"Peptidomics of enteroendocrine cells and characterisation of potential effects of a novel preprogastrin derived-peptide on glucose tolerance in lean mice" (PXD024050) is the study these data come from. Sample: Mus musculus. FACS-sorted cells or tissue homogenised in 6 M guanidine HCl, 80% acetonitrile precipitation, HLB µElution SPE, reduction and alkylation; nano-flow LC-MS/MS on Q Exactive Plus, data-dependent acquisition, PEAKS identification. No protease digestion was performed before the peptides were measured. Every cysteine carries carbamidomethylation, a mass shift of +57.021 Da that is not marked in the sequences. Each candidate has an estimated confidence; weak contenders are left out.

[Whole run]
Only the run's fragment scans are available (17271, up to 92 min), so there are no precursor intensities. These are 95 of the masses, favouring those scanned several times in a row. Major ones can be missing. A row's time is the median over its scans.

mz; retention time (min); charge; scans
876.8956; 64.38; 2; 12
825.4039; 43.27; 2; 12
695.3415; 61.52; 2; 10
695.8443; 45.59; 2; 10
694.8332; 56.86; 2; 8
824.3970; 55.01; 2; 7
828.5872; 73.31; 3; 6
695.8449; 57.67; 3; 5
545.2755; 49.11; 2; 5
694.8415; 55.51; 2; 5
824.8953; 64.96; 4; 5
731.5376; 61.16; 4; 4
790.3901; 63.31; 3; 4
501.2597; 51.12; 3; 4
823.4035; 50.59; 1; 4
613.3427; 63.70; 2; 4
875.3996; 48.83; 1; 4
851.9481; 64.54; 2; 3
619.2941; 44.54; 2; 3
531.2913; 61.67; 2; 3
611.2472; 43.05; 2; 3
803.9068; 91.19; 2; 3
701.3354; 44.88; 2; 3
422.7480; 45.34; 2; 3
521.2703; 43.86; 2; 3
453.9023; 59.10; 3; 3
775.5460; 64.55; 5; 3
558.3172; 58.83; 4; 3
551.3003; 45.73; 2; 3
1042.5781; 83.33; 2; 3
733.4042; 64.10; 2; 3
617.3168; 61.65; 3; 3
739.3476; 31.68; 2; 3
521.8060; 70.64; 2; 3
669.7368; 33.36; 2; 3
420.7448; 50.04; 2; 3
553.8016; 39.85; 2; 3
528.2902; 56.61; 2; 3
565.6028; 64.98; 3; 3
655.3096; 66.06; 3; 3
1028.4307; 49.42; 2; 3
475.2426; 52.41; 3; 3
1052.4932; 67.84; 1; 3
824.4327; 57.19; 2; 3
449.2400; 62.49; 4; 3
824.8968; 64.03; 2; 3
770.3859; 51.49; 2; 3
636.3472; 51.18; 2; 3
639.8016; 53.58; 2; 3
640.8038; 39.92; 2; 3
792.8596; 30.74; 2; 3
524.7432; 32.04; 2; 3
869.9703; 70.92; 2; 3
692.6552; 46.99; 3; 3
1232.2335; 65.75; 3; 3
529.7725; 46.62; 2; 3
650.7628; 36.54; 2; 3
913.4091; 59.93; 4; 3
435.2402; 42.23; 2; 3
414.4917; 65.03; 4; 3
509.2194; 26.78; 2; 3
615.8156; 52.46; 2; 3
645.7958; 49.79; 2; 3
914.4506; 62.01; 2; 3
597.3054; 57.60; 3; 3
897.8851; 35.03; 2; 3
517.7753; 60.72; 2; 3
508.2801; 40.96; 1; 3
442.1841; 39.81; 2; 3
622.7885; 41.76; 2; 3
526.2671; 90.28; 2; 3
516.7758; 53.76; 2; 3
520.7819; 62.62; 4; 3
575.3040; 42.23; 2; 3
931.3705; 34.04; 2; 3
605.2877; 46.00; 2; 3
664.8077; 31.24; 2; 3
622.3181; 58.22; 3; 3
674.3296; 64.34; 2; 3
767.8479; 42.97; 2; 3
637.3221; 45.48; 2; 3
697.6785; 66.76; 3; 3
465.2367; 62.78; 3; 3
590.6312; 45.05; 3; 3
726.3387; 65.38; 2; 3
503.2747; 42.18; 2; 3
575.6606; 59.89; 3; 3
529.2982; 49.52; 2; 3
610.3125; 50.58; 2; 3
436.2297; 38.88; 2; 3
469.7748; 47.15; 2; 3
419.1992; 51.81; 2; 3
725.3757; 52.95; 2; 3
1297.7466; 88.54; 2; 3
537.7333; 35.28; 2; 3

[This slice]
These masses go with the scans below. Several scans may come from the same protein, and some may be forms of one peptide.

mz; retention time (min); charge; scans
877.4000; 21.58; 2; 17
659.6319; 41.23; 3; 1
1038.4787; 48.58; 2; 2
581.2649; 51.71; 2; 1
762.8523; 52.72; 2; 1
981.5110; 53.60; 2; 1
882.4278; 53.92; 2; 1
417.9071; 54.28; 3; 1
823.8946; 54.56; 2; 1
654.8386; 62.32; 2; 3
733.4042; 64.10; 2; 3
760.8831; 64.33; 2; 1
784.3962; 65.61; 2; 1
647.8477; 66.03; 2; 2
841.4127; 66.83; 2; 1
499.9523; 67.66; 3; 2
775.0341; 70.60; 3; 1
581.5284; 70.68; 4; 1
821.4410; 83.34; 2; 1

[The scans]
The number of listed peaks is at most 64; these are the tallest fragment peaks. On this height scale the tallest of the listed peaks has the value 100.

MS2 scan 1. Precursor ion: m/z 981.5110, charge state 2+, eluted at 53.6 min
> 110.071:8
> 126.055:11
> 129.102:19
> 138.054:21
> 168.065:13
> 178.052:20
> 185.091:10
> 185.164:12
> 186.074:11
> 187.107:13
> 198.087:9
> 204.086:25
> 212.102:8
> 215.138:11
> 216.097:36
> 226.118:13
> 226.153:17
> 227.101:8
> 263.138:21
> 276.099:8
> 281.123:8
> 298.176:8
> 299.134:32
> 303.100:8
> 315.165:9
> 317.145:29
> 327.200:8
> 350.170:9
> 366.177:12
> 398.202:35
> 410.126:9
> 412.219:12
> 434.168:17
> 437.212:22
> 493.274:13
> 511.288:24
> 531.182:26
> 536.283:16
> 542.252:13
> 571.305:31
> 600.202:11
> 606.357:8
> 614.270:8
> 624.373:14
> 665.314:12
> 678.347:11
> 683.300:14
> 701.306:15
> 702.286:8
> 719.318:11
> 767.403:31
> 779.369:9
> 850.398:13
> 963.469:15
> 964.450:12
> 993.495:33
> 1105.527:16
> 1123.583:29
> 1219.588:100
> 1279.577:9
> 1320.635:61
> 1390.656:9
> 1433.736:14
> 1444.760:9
ID: LVNTTITPEPEPKPQPNS - 0.90
From: Leucine zipper protein 1 (Luzp1, Q8R4U7)
Annotation: 185.164 a2, 299.134 y3-H2O, 315.165 int. VNT, 317.145 y3, 327.200 b3, 437.212 int. PQPN, 511.288 b5-H2O, 542.252 y5, 624.373 b6-H2O, 767.403 y7, 993.495 y9, 1105.527 y10-NH3, 1219.588 y11, 1320.635 y12, 1433.736 y13

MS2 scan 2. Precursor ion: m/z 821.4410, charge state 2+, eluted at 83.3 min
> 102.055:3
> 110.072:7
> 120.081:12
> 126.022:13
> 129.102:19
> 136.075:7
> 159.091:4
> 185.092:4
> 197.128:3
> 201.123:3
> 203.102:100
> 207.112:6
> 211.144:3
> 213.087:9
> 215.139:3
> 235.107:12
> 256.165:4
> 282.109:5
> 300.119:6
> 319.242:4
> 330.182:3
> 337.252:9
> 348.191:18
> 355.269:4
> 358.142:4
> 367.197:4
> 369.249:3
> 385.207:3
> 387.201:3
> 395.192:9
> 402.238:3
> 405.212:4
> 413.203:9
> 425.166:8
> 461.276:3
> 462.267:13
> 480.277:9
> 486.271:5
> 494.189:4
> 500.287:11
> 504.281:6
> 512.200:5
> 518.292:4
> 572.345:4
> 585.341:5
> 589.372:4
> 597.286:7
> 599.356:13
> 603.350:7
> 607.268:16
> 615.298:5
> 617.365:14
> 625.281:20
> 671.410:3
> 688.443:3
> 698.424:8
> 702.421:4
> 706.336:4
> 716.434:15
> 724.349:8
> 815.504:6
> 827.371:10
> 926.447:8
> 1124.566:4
ID: SFLIGVVVPDPDSLPS - 0.99
From: Long-chain-fatty-acid--CoA ligase 5 (Acsl5, Q8JZR0)
Annotation: 120.081 Imm-F, 185.092 y2-H2O, 197.128 int. VP, 201.123 int. SL, 203.102 y2, 207.112 a2, 211.144 int. LP, 213.087 int. PD, 235.107 b2, 256.165 int. GVV, 282.109 int. PDS-H2O, 300.119 int. PDS, 330.182 b3-H2O, 348.191 b3, 369.249 int. IGVV, 385.207 y4-H2O, 413.203 int. PDSL, 425.166 int. PDPD, 461.276 b4, 500.287 b5-H2O, 512.200 int. PDPDS, 518.292 b5, 589.372 a6, 597.286 y6-H2O, 599.356 b6-H2O, 615.298 y6, 617.365 b6, 625.281 int. PDPDSL, 688.443 a7, 698.424 b7-H2O, 716.434 b7, 815.504 b8, 827.371 y8, 926.447 y9

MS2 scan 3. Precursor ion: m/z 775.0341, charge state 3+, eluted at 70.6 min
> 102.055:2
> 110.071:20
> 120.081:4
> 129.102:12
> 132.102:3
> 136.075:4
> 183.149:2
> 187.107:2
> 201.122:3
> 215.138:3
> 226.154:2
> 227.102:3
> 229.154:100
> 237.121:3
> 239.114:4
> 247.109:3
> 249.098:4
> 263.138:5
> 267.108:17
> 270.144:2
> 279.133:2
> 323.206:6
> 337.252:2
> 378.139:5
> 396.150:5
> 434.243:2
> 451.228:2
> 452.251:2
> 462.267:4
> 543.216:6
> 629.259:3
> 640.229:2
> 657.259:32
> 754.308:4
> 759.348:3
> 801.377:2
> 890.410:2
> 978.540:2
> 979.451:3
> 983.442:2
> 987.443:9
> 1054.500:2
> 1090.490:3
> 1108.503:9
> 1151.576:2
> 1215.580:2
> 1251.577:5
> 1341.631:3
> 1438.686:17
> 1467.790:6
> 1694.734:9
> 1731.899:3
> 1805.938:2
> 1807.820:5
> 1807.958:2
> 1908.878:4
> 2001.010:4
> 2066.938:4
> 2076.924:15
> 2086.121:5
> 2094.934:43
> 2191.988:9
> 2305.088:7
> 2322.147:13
ID: HEEFNPPKEPMKDDITGEPL - 0.99
From: Adenylate kinase 2, mitochondrial (Ak2, Q9WTP6)
Annotation: 102.055 Imm-E, 110.071 Imm-H, 120.081 Imm-F, 132.102 y1, 215.138 int. IT, 226.154 int. PK, 227.102 int. EP, 229.154 y2, 239.114 a2, 249.098 b2-H2O, 267.108 b2, 323.206 int. PPK, 378.139 b3-H2O, 396.150 b3, 452.251 int. PPKE, 543.216 b4, 640.229 b5-NH3, 657.259 b5, 754.308 b6, 979.451 b8, 983.442 b17^2, 1090.490 b9-H2O, 1108.503 b9, 1215.580 y11, 1694.734 b14, 1807.820 b15, 1908.878 b16, 2066.938 a18, 2076.924 b18-H2O, 2094.934 b18, 2191.988 b19

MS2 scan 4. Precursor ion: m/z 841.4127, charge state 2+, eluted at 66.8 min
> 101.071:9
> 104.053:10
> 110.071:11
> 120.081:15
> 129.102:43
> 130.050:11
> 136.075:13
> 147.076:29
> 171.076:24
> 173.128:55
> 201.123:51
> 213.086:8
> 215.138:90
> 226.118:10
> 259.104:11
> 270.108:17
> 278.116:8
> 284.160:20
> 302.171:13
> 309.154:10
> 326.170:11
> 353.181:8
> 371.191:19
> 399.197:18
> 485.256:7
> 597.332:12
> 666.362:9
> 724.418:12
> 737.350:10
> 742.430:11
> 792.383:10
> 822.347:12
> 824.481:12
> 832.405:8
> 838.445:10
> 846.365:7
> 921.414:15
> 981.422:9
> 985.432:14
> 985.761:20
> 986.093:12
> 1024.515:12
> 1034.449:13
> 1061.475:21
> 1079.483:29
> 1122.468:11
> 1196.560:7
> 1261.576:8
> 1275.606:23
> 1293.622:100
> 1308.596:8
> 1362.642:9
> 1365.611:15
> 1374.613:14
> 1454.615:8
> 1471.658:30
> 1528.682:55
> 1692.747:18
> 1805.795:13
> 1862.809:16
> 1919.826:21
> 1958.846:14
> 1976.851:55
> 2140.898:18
ID: SITSPGDWTAGHVGTPV - 0.99
From: Long-chain-fatty-acid--CoA ligase 5 (Acsl5, Q8JZR0)
Annotation: 110.071 Imm-H, 173.128 a2, 201.123 b2, 215.138 y2, 270.108 int. PGD, 284.160 b3-H2O, 302.171 b3, 371.191 b4-H2O, 666.362 y7, 832.405 precursor-H2O^2, 838.445 y9, 1024.515 y10, 1196.560 y12, 1275.606 y13-H2O, 1293.622 y13, 1362.642 y14-H2O

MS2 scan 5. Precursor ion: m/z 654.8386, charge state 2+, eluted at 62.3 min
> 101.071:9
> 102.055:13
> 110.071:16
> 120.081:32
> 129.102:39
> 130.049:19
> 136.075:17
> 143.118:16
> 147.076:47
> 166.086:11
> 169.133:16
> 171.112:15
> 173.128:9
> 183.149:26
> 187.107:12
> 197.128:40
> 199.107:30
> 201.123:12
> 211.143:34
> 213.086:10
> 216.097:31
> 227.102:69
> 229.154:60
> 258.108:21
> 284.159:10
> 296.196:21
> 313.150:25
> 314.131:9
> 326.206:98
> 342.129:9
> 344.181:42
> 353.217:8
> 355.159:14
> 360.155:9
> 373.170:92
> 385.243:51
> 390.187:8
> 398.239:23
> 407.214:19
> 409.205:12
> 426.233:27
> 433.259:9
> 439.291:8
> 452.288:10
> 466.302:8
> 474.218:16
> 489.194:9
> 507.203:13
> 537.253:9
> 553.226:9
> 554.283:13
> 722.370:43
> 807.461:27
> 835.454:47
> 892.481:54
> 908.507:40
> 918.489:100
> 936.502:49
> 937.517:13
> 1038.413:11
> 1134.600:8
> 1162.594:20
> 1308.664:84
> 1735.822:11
ID: no confident match

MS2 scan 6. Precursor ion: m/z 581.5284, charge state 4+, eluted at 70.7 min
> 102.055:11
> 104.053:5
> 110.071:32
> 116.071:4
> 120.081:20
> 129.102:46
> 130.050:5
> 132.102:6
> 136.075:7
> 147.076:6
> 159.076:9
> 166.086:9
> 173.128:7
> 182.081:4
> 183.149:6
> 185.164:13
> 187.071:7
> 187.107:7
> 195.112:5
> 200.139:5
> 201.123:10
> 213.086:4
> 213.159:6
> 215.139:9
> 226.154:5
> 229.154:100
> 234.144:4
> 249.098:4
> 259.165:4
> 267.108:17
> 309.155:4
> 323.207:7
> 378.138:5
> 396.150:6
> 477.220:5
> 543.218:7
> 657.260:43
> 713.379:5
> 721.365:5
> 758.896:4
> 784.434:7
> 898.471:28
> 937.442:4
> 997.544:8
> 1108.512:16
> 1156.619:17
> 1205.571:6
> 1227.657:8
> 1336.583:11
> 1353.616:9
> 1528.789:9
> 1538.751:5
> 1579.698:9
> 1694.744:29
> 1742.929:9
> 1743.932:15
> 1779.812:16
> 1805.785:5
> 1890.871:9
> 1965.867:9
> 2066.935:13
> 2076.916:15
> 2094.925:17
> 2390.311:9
Same neutral mass as scan 3, at another charge and at about the same time. The peaks in common include that scan's b3, b4, b5, b9, b14, b18, y1 and y2.
ID: HEEFNPPKEPMKDDITGEPL - 0.99
From: Adenylate kinase 2, mitochondrial (Ak2, Q9WTP6)
Annotation: 102.055 Imm-E, 104.053 Imm-M, 110.071 Imm-H, 120.081 Imm-F, 132.102 y1, 159.076 int. TG, 187.071 int. GE, 195.112 int. PP, 215.139 int. IT, 226.154 int. PK, 229.154 y2, 249.098 b2-H2O, 267.108 b2, 309.155 int. NPP, 323.207 int. PPK, 378.138 b3-H2O, 396.150 b3, 543.218 b4, 657.260 b5, 1108.512 b9, 1336.583 b11, 1579.698 b13, 1694.744 b14, 1890.871 b16-H2O, 2066.935 a18, 2076.916 b18-H2O, 2094.925 b18

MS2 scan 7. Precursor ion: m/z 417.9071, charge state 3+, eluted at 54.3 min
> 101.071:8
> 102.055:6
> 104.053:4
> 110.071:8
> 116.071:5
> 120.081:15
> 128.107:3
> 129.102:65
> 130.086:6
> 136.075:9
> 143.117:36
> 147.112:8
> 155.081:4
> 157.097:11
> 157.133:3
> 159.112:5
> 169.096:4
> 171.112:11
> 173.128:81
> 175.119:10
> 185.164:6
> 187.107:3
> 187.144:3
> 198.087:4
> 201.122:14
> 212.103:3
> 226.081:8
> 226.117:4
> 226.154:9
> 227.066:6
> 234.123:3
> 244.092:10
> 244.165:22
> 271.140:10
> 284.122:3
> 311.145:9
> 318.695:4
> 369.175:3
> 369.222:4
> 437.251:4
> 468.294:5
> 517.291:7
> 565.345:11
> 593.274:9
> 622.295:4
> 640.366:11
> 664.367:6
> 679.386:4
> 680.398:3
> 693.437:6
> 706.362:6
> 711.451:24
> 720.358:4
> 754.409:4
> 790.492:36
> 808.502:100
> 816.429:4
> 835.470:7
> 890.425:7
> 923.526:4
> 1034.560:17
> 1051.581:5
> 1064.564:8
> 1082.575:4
ID: SLQDPPNKKPK - 0.99
From: UDP-glucose 6-dehydrogenase (Ugdh, O70475)
Annotation: 101.071 Imm-Q, 129.102 y1-H2O, 130.086 y1-NH3, 147.112 y1, 173.128 a2, 201.122 b2, 226.154 y2-H2O, 244.165 y2, 437.251 int. PPNK, 468.294 int. PNKK, 517.291 y9-H2O^2, 565.345 int. PPNKK, 711.451 y6, 808.502 y7, 923.526 y8, 1034.560 y9-NH3, 1051.581 y9

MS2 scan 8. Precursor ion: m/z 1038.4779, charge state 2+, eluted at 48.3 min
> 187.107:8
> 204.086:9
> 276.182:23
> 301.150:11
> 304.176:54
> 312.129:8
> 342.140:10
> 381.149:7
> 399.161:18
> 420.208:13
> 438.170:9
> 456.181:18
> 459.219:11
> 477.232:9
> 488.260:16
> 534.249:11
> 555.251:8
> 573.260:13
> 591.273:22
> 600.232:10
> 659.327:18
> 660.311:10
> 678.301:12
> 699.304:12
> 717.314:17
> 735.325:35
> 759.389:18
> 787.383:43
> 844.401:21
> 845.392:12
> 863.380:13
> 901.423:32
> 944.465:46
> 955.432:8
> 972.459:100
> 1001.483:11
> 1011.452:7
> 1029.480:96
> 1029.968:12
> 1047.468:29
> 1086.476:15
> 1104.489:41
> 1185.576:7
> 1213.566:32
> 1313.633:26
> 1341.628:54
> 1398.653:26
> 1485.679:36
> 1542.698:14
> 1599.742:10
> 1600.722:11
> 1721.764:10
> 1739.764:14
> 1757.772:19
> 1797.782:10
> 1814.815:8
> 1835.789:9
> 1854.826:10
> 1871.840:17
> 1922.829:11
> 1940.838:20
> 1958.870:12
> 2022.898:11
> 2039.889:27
ID: RFPSGNQGGAGPSQGSGGGTGGSV - 0.99
From: Transitional endoplasmic reticulum ATPase (Vcp, Q01853)
Annotation: 187.107 y2-H2O, 276.182 a2, 301.150 y4-H2O, 304.176 b2, 420.208 y5, 459.219 y6-H2O, 477.232 y6, 488.260 b4, 534.249 y7, 555.251 b12-NH3^2, 573.260 y8-H2O, 591.273 y8, 659.327 b6, 678.301 y9, 717.314 y10-H2O, 735.325 y10, 759.389 a7, 787.383 b7, 844.401 b8, 863.380 y11, 901.423 b9, 944.465 a10, 955.432 b10-NH3, 972.459 b10, 1001.483 a11, 1029.480 b11, 1029.968 precursor-NH3^2, 1047.468 y13, 1086.476 y14-H2O, 1104.489 y14, 1185.576 a13, 1213.566 b13, 1313.633 a14, 1341.628 b14, 1398.653 b15, 1485.679 b16, 1542.698 b17, 1599.742 b18, 1739.764 b20-H2O, 1757.772 b20, 1797.782 b21-NH3, 1814.815 b21, 1854.826 b22-NH3, 1871.840 b22, 1940.838 b23-H2O, 1958.870 b23

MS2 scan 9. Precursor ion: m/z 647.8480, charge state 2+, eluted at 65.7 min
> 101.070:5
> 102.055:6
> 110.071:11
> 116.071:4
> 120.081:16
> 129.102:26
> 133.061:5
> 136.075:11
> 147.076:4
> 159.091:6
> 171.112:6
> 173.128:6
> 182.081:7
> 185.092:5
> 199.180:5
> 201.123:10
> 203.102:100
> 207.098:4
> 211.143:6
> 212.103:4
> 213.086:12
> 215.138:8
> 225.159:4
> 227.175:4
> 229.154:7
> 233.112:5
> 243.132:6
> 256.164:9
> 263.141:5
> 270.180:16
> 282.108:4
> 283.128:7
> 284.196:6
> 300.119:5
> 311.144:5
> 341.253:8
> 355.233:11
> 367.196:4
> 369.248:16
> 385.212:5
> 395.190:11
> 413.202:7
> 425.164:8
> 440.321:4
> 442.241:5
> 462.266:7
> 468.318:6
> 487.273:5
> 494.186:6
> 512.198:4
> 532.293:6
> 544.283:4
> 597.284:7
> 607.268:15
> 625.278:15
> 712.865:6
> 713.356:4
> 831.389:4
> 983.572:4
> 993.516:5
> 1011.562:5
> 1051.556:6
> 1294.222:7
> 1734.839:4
Against scan 2, the neutral mass is about 347.19 Da lighter. Recurring here: that scan's y2. Shifted by that mass: that scan's b5 to 171.112 (b2 here), b6 to 270.180 (b3 here), b7 to 369.248 (b4 here), b8 to 468.318 (b5 here).
ID: IGVVVPDPDSLPS - 0.90
From: Long-chain-fatty-acid--CoA ligase 5 (Acsl5, Q8JZR0)
Annotation: 171.112 b2, 185.092 y2-H2O, 203.102 y2, 256.164 int. GVV, 270.180 b3, 282.108 int. PDS-H2O, 300.119 int. PDS, 341.253 a4, 355.233 int. GVVV, 369.248 b4, 413.202 int. PDSL, 425.164 int. PDPD, 440.321 a5, 468.318 b5, 512.198 int. PDPDS, 597.284 y6-H2O, 625.278 int. PDPDSL

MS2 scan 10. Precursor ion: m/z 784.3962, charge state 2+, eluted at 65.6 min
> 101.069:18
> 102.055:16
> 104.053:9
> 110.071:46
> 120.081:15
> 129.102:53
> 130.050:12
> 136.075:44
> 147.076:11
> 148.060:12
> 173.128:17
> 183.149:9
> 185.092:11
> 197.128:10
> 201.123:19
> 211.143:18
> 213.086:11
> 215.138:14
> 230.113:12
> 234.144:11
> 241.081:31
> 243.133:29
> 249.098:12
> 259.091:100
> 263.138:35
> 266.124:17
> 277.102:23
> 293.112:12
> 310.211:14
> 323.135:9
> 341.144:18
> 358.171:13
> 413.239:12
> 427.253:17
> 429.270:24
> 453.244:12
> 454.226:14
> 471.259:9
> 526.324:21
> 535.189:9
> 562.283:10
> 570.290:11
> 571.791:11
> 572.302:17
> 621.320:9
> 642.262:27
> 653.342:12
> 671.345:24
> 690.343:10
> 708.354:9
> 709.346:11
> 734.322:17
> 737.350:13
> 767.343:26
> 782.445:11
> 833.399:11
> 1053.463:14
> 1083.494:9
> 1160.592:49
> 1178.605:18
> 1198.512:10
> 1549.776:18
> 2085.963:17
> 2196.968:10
ID: QTQIKSLYESIEE - 0.99
From: Long-chain-fatty-acid--CoA ligase 5 (Acsl5, Q8JZR0)
Annotation: 102.055 Imm-E, 130.050 y1-H2O, 136.075 Imm-Y, 148.060 y1, 213.086 b2-NH3, 230.113 b2, 259.091 y2-H2O, 277.102 y2, 341.144 b3-NH3, 358.171 b3, 453.244 b4-H2O, 454.226 b4-NH3, 471.259 b4, 782.445 b7-NH3, 1160.592 b10-H2O, 1178.605 b10
Looks chimeric with: HQGVMVGMGQKDSYVGDEAQSK (3+), giving 234.144 y2, 266.124 b2, 562.283 y5, 709.346 b7, 833.399 y8, 1083.494 y10, 1198.512 y11, 2085.963 y20

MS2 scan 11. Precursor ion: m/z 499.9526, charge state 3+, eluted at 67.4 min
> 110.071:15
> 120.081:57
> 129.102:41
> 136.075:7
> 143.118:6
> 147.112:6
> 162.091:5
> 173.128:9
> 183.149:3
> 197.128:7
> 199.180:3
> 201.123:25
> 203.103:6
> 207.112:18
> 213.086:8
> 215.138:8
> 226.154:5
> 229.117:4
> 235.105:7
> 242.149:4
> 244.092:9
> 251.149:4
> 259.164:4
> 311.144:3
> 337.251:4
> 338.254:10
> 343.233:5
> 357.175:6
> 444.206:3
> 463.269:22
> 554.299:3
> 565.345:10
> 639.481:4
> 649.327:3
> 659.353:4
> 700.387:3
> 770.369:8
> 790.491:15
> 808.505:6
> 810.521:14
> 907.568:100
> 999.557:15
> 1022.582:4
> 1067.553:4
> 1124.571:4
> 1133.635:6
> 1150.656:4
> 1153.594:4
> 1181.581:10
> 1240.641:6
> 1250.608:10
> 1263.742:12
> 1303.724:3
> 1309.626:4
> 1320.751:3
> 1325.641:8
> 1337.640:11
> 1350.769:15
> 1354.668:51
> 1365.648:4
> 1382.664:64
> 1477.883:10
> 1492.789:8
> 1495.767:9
ID: FSLQDPPNKKPKV - 0.95
From: UDP-glucose 6-dehydrogenase (Ugdh, O70475)
Annotation: 120.081 Imm-F, 207.112 a2, 235.105 b2, 343.233 y3, 357.175 int. LQD, 444.206 int. SLQD, 565.345 int. PPNKK, 810.521 y7, 907.568 y8, 1022.582 y9, 1133.635 y10-NH3, 1150.656 y10, 1263.742 y11, 1350.769 y12

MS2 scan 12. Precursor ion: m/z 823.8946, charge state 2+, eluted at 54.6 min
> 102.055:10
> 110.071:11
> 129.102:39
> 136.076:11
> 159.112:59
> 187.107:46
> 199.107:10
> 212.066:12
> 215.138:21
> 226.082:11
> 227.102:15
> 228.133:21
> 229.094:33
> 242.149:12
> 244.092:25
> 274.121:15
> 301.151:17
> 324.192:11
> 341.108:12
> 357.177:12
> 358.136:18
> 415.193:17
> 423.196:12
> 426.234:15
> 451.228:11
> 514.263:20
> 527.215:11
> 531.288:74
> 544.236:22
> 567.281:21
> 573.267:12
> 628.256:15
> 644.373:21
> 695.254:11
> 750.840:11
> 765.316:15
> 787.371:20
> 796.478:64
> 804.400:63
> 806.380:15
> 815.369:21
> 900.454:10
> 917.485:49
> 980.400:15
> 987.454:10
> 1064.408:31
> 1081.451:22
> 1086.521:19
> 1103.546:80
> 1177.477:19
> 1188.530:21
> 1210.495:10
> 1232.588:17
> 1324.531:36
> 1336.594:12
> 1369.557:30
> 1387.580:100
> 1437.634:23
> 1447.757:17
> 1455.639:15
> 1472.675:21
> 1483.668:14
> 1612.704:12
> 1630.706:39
ID: SVNNEGEICIKGNNV - 0.99
From: Long-chain-fatty-acid--CoA ligase 5 (Acsl5, Q8JZR0)
Annotation: 102.055 Imm-E, 159.112 a2, 187.107 b2, 301.151 b3, 358.136 int. NNE, 415.193 b4, 514.263 y5-NH3, 527.215 b5-NH3, 531.288 y5, 544.236 b5, 644.373 y6, 787.371 y7-NH3, 804.400 y7, 815.369 precursor-NH3^2, 900.454 y8-NH3, 917.485 y8, 1086.521 y10-NH3, 1103.546 y10, 1232.588 y11

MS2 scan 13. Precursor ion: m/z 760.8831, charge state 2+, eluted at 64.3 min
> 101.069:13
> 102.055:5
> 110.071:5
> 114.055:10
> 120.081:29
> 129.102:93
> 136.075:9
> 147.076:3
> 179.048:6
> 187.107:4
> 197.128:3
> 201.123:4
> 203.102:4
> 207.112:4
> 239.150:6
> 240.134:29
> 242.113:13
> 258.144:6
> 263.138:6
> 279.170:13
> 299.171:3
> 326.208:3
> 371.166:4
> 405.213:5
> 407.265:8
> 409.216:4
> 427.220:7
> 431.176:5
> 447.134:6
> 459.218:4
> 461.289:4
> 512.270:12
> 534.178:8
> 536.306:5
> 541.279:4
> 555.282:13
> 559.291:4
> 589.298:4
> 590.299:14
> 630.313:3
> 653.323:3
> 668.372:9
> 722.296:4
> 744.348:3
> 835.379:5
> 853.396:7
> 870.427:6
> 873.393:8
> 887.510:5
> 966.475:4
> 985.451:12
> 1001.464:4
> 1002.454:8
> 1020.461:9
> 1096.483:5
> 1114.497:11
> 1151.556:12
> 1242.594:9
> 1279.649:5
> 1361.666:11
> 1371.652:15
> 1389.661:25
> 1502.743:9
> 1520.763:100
ID: (ac)-AQKGQLSDDEKFL - 0.99
From: Myosin-11 (Myh11, O08638)
Annotation: 102.055 Imm-E, 114.055 b1, 120.081 Imm-F, 242.113 b2, 279.170 y2, 299.171 int. GQL, 405.213 int. EKF, 407.265 y3, 409.216 b4-H2O, 431.176 int. LSDD, 447.134 int. SDDE, 536.306 y4, 555.282 b5, 668.372 b6, 835.379 y7-H2O, 853.396 y7, 870.427 b8, 966.475 y8, 985.451 b9, 1096.483 b10-H2O, 1114.497 b10, 1151.556 y10, 1242.594 b11, 1279.649 y11, 1361.666 a12, 1371.652 b12-H2O, 1389.661 b12, 1520.763 precursor

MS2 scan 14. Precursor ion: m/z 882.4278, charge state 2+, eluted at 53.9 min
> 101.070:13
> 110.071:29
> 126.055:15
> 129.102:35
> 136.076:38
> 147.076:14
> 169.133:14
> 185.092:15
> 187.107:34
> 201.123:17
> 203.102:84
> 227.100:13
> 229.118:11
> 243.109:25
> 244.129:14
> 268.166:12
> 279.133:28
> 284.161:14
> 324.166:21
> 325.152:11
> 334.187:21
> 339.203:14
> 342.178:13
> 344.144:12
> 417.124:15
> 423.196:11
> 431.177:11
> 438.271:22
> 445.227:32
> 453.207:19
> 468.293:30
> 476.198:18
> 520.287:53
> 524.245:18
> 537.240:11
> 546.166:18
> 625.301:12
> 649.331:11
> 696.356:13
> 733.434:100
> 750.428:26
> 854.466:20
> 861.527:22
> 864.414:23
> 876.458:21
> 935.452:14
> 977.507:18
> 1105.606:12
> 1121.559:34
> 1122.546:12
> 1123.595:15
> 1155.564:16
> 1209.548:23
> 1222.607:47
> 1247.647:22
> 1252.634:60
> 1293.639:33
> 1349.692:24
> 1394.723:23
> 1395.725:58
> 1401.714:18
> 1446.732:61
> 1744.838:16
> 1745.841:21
ID: EVGGQATGSTGGLEPVHPA - 0.99
From: Interferon regulatory factor 2-binding protein 2 (Irf2bp2, E9Q1P8)
Annotation: 101.070 Imm-Q, 110.071 Imm-H, 187.107 y2, 201.123 a2, 229.118 b2, 243.109 int. GGQ, 324.166 y3, 325.152 b4-H2O, 334.187 int. PVH, 342.178 int. VGGQ, 453.207 b5-H2O, 520.287 y5, 524.245 b6-H2O, 649.331 y6, 876.458 y9, 977.507 y10, 1121.559 y12, 1222.607 y13, 1293.639 y14

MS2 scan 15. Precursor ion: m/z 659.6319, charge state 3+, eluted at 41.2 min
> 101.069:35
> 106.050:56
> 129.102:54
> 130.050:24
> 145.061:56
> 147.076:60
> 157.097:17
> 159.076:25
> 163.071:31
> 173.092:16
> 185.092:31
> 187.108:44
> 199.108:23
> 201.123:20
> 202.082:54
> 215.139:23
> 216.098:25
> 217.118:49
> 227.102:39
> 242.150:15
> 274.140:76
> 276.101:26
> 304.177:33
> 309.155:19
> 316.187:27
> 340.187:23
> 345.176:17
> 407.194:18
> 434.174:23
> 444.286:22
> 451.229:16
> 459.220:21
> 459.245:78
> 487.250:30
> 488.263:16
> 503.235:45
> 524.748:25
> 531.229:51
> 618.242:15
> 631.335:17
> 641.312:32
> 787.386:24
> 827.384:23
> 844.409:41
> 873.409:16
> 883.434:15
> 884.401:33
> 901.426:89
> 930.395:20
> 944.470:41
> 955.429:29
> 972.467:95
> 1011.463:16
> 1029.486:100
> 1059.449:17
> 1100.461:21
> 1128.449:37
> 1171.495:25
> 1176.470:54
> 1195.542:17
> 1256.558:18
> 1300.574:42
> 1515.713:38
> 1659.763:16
Compared with scan 8, the neutral mass is about 99.07 Da lighter. Shared peaks include that scan's b2, b4, b7, b8, b9, b10 and b11.
ID: RFPSGNQGGAGPSQGSGGGTGGS - 0.90
From: Transitional endoplasmic reticulum ATPase (Vcp, Q01853)
Annotation: 106.050 y1, 145.061 y2-H2O, 163.071 y2, 202.082 y3-H2O, 216.098 int. GGT, 304.177 b2, 488.263 b4, 641.312 b6-H2O, 787.386 b7, 827.384 b8-NH3, 844.409 b8, 884.401 b9-NH3, 901.426 b9, 930.395 y12-H2O, 944.470 a10, 972.467 b10, 1029.486 b11

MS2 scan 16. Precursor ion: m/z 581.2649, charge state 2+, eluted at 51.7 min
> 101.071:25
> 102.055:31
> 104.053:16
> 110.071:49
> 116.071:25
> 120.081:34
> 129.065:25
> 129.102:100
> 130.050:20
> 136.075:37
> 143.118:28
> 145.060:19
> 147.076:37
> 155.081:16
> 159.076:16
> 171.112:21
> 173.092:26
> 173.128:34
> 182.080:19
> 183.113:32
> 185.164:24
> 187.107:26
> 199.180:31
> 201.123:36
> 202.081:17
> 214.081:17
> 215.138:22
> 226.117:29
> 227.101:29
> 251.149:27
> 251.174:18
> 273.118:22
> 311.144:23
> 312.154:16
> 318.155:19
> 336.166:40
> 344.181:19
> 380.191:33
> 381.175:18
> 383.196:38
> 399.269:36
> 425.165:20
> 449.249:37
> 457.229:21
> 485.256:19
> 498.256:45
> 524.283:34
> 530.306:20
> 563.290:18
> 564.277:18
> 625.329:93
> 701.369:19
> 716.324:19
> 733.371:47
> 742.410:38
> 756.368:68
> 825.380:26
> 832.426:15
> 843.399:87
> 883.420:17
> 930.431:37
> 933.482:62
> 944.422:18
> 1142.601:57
ID: unassigned

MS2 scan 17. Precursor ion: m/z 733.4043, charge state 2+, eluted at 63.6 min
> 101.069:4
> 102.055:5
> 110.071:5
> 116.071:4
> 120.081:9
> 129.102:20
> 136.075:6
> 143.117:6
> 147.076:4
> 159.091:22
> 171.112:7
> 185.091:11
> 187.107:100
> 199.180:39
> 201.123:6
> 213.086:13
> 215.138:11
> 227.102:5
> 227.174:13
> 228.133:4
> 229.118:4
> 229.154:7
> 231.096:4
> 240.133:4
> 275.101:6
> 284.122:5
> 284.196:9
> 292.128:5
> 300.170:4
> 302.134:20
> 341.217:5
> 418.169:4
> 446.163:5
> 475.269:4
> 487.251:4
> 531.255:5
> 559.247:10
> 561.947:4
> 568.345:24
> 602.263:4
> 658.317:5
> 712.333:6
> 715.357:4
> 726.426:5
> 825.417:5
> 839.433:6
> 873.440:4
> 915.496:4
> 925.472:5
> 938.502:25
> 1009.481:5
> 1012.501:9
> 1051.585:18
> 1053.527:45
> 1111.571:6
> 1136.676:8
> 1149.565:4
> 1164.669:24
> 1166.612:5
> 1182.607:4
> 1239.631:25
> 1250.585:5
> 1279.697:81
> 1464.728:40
ID: IIGATNRPDIIDPA - 0.99
From: Transitional endoplasmic reticulum ATPase (Vcp, Q01853)
Annotation: 143.117 int. IG-CO, 171.112 int. IG, 185.091 int. PD-CO, 187.107 y2, 199.180 a2, 201.123 int. DI-CO, 213.086 int. PD, 227.174 b2, 229.118 int. DI, 284.122 y3-H2O, 284.196 b3, 302.134 y3, 726.426 b7, 938.502 b9, 1051.585 b10, 1111.571 y10, 1136.676 a11, 1164.669 b11, 1182.607 y11, 1239.631 y12, 1279.697 b12

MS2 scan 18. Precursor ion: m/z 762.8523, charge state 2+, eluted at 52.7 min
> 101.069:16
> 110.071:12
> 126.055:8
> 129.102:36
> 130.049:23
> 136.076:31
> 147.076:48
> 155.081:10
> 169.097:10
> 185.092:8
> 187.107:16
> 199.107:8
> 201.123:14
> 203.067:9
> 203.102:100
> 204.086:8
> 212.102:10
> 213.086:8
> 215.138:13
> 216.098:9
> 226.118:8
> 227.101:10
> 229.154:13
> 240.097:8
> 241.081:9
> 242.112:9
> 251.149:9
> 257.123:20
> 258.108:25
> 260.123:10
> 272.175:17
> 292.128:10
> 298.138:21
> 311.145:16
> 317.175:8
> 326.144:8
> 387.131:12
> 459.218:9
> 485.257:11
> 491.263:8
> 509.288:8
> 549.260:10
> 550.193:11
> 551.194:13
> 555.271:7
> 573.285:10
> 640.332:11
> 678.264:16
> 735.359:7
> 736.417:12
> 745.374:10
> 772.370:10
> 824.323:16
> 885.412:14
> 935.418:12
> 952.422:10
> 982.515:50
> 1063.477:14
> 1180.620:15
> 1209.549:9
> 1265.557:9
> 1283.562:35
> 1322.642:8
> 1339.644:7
ID: DSISGLKPCEYQQ - 0.90
From: Nidogen-2 (Nid2, O88322)
Annotation: 101.069 Imm-Q, 130.049 y1-NH3, 136.076 Imm-Y, 147.076 y1, 203.067 b2, 257.123 y2-H2O, 258.108 y2-NH3, 298.138 b3-H2O, 387.131 int. PCE, 550.193 int. PCEY, 555.271 b6-H2O, 573.285 b6, 824.323 y6, 952.422 y7, 1209.549 y10, 1322.642 y11

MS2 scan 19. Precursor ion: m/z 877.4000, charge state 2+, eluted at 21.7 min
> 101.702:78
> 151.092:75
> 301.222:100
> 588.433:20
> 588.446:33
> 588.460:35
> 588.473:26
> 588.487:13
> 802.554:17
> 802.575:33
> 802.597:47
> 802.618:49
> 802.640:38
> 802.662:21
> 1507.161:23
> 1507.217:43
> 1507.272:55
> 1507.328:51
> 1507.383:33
ID: GGRCCCFSPDGKALAV-(amid) - 0.60
From: Echinoderm microtubule-associated protein-like 5 (Eml5, Q8BQM8), if the peptide is right
Annotation: 301.222 y3

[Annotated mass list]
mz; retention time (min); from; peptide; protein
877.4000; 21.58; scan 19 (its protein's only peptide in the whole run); GGRCCCFSPDGKALAV-(amid) (uncertain); Eml5, if the peptide is right (rests on one peptide)
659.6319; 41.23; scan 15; RFPSGNQGGAGPSQGSGGGTGGS; Vcp
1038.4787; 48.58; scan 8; RFPSGNQGGAGPSQGSGGGTGGSV; Vcp
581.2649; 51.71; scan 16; not assigned; -
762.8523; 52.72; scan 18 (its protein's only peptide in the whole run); DSISGLKPCEYQQ; Nid2 (rests on one peptide)
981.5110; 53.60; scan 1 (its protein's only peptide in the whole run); LVNTTITPEPEPKPQPNS; Luzp1 (rests on one peptide)
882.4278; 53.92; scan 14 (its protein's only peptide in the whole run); EVGGQATGSTGGLEPVHPA; Irf2bp2 (rests on one peptide)
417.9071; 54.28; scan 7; SLQDPPNKKPK; Ugdh
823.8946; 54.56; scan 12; SVNNEGEICIKGNNV; Acsl5
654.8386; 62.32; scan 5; not assigned; -
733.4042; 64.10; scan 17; IIGATNRPDIIDPA; Vcp
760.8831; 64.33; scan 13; (ac)-AQKGQLSDDEKFL; Myh11
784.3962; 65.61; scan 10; QTQIKSLYESIEE; Acsl5
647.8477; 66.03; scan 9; IGVVVPDPDSLPS; Acsl5
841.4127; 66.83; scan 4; SITSPGDWTAGHVGTPV; Acsl5
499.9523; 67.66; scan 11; FSLQDPPNKKPKV; Ugdh
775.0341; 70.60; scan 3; HEEFNPPKEPMKDDITGEPL; Ak2
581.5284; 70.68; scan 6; HEEFNPPKEPMKDDITGEPL; Ak2
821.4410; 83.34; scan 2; SFLIGVVVPDPDSLPS; Acsl5

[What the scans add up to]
- Scans 2, 4, 9, 10 and 12: 5 peptides of Long-chain-fatty-acid--CoA ligase 5 (Acsl5, Q8JZR0). These scans cover residues 453-469, 486-500, 580-595 and 671-683 of its 683 residues.
- Scans 7 and 11: 2 peptides of UDP-glucose 6-dehydrogenase (Ugdh, O70475). These scans cover residues 481-493 of its 493 residues.
- Scans 8, 15 and 17: 3 peptides of Transitional endoplasmic reticulum ATPase (Vcp, Q01853). These scans cover residues 619-632 and 772-795 of its 806 residues.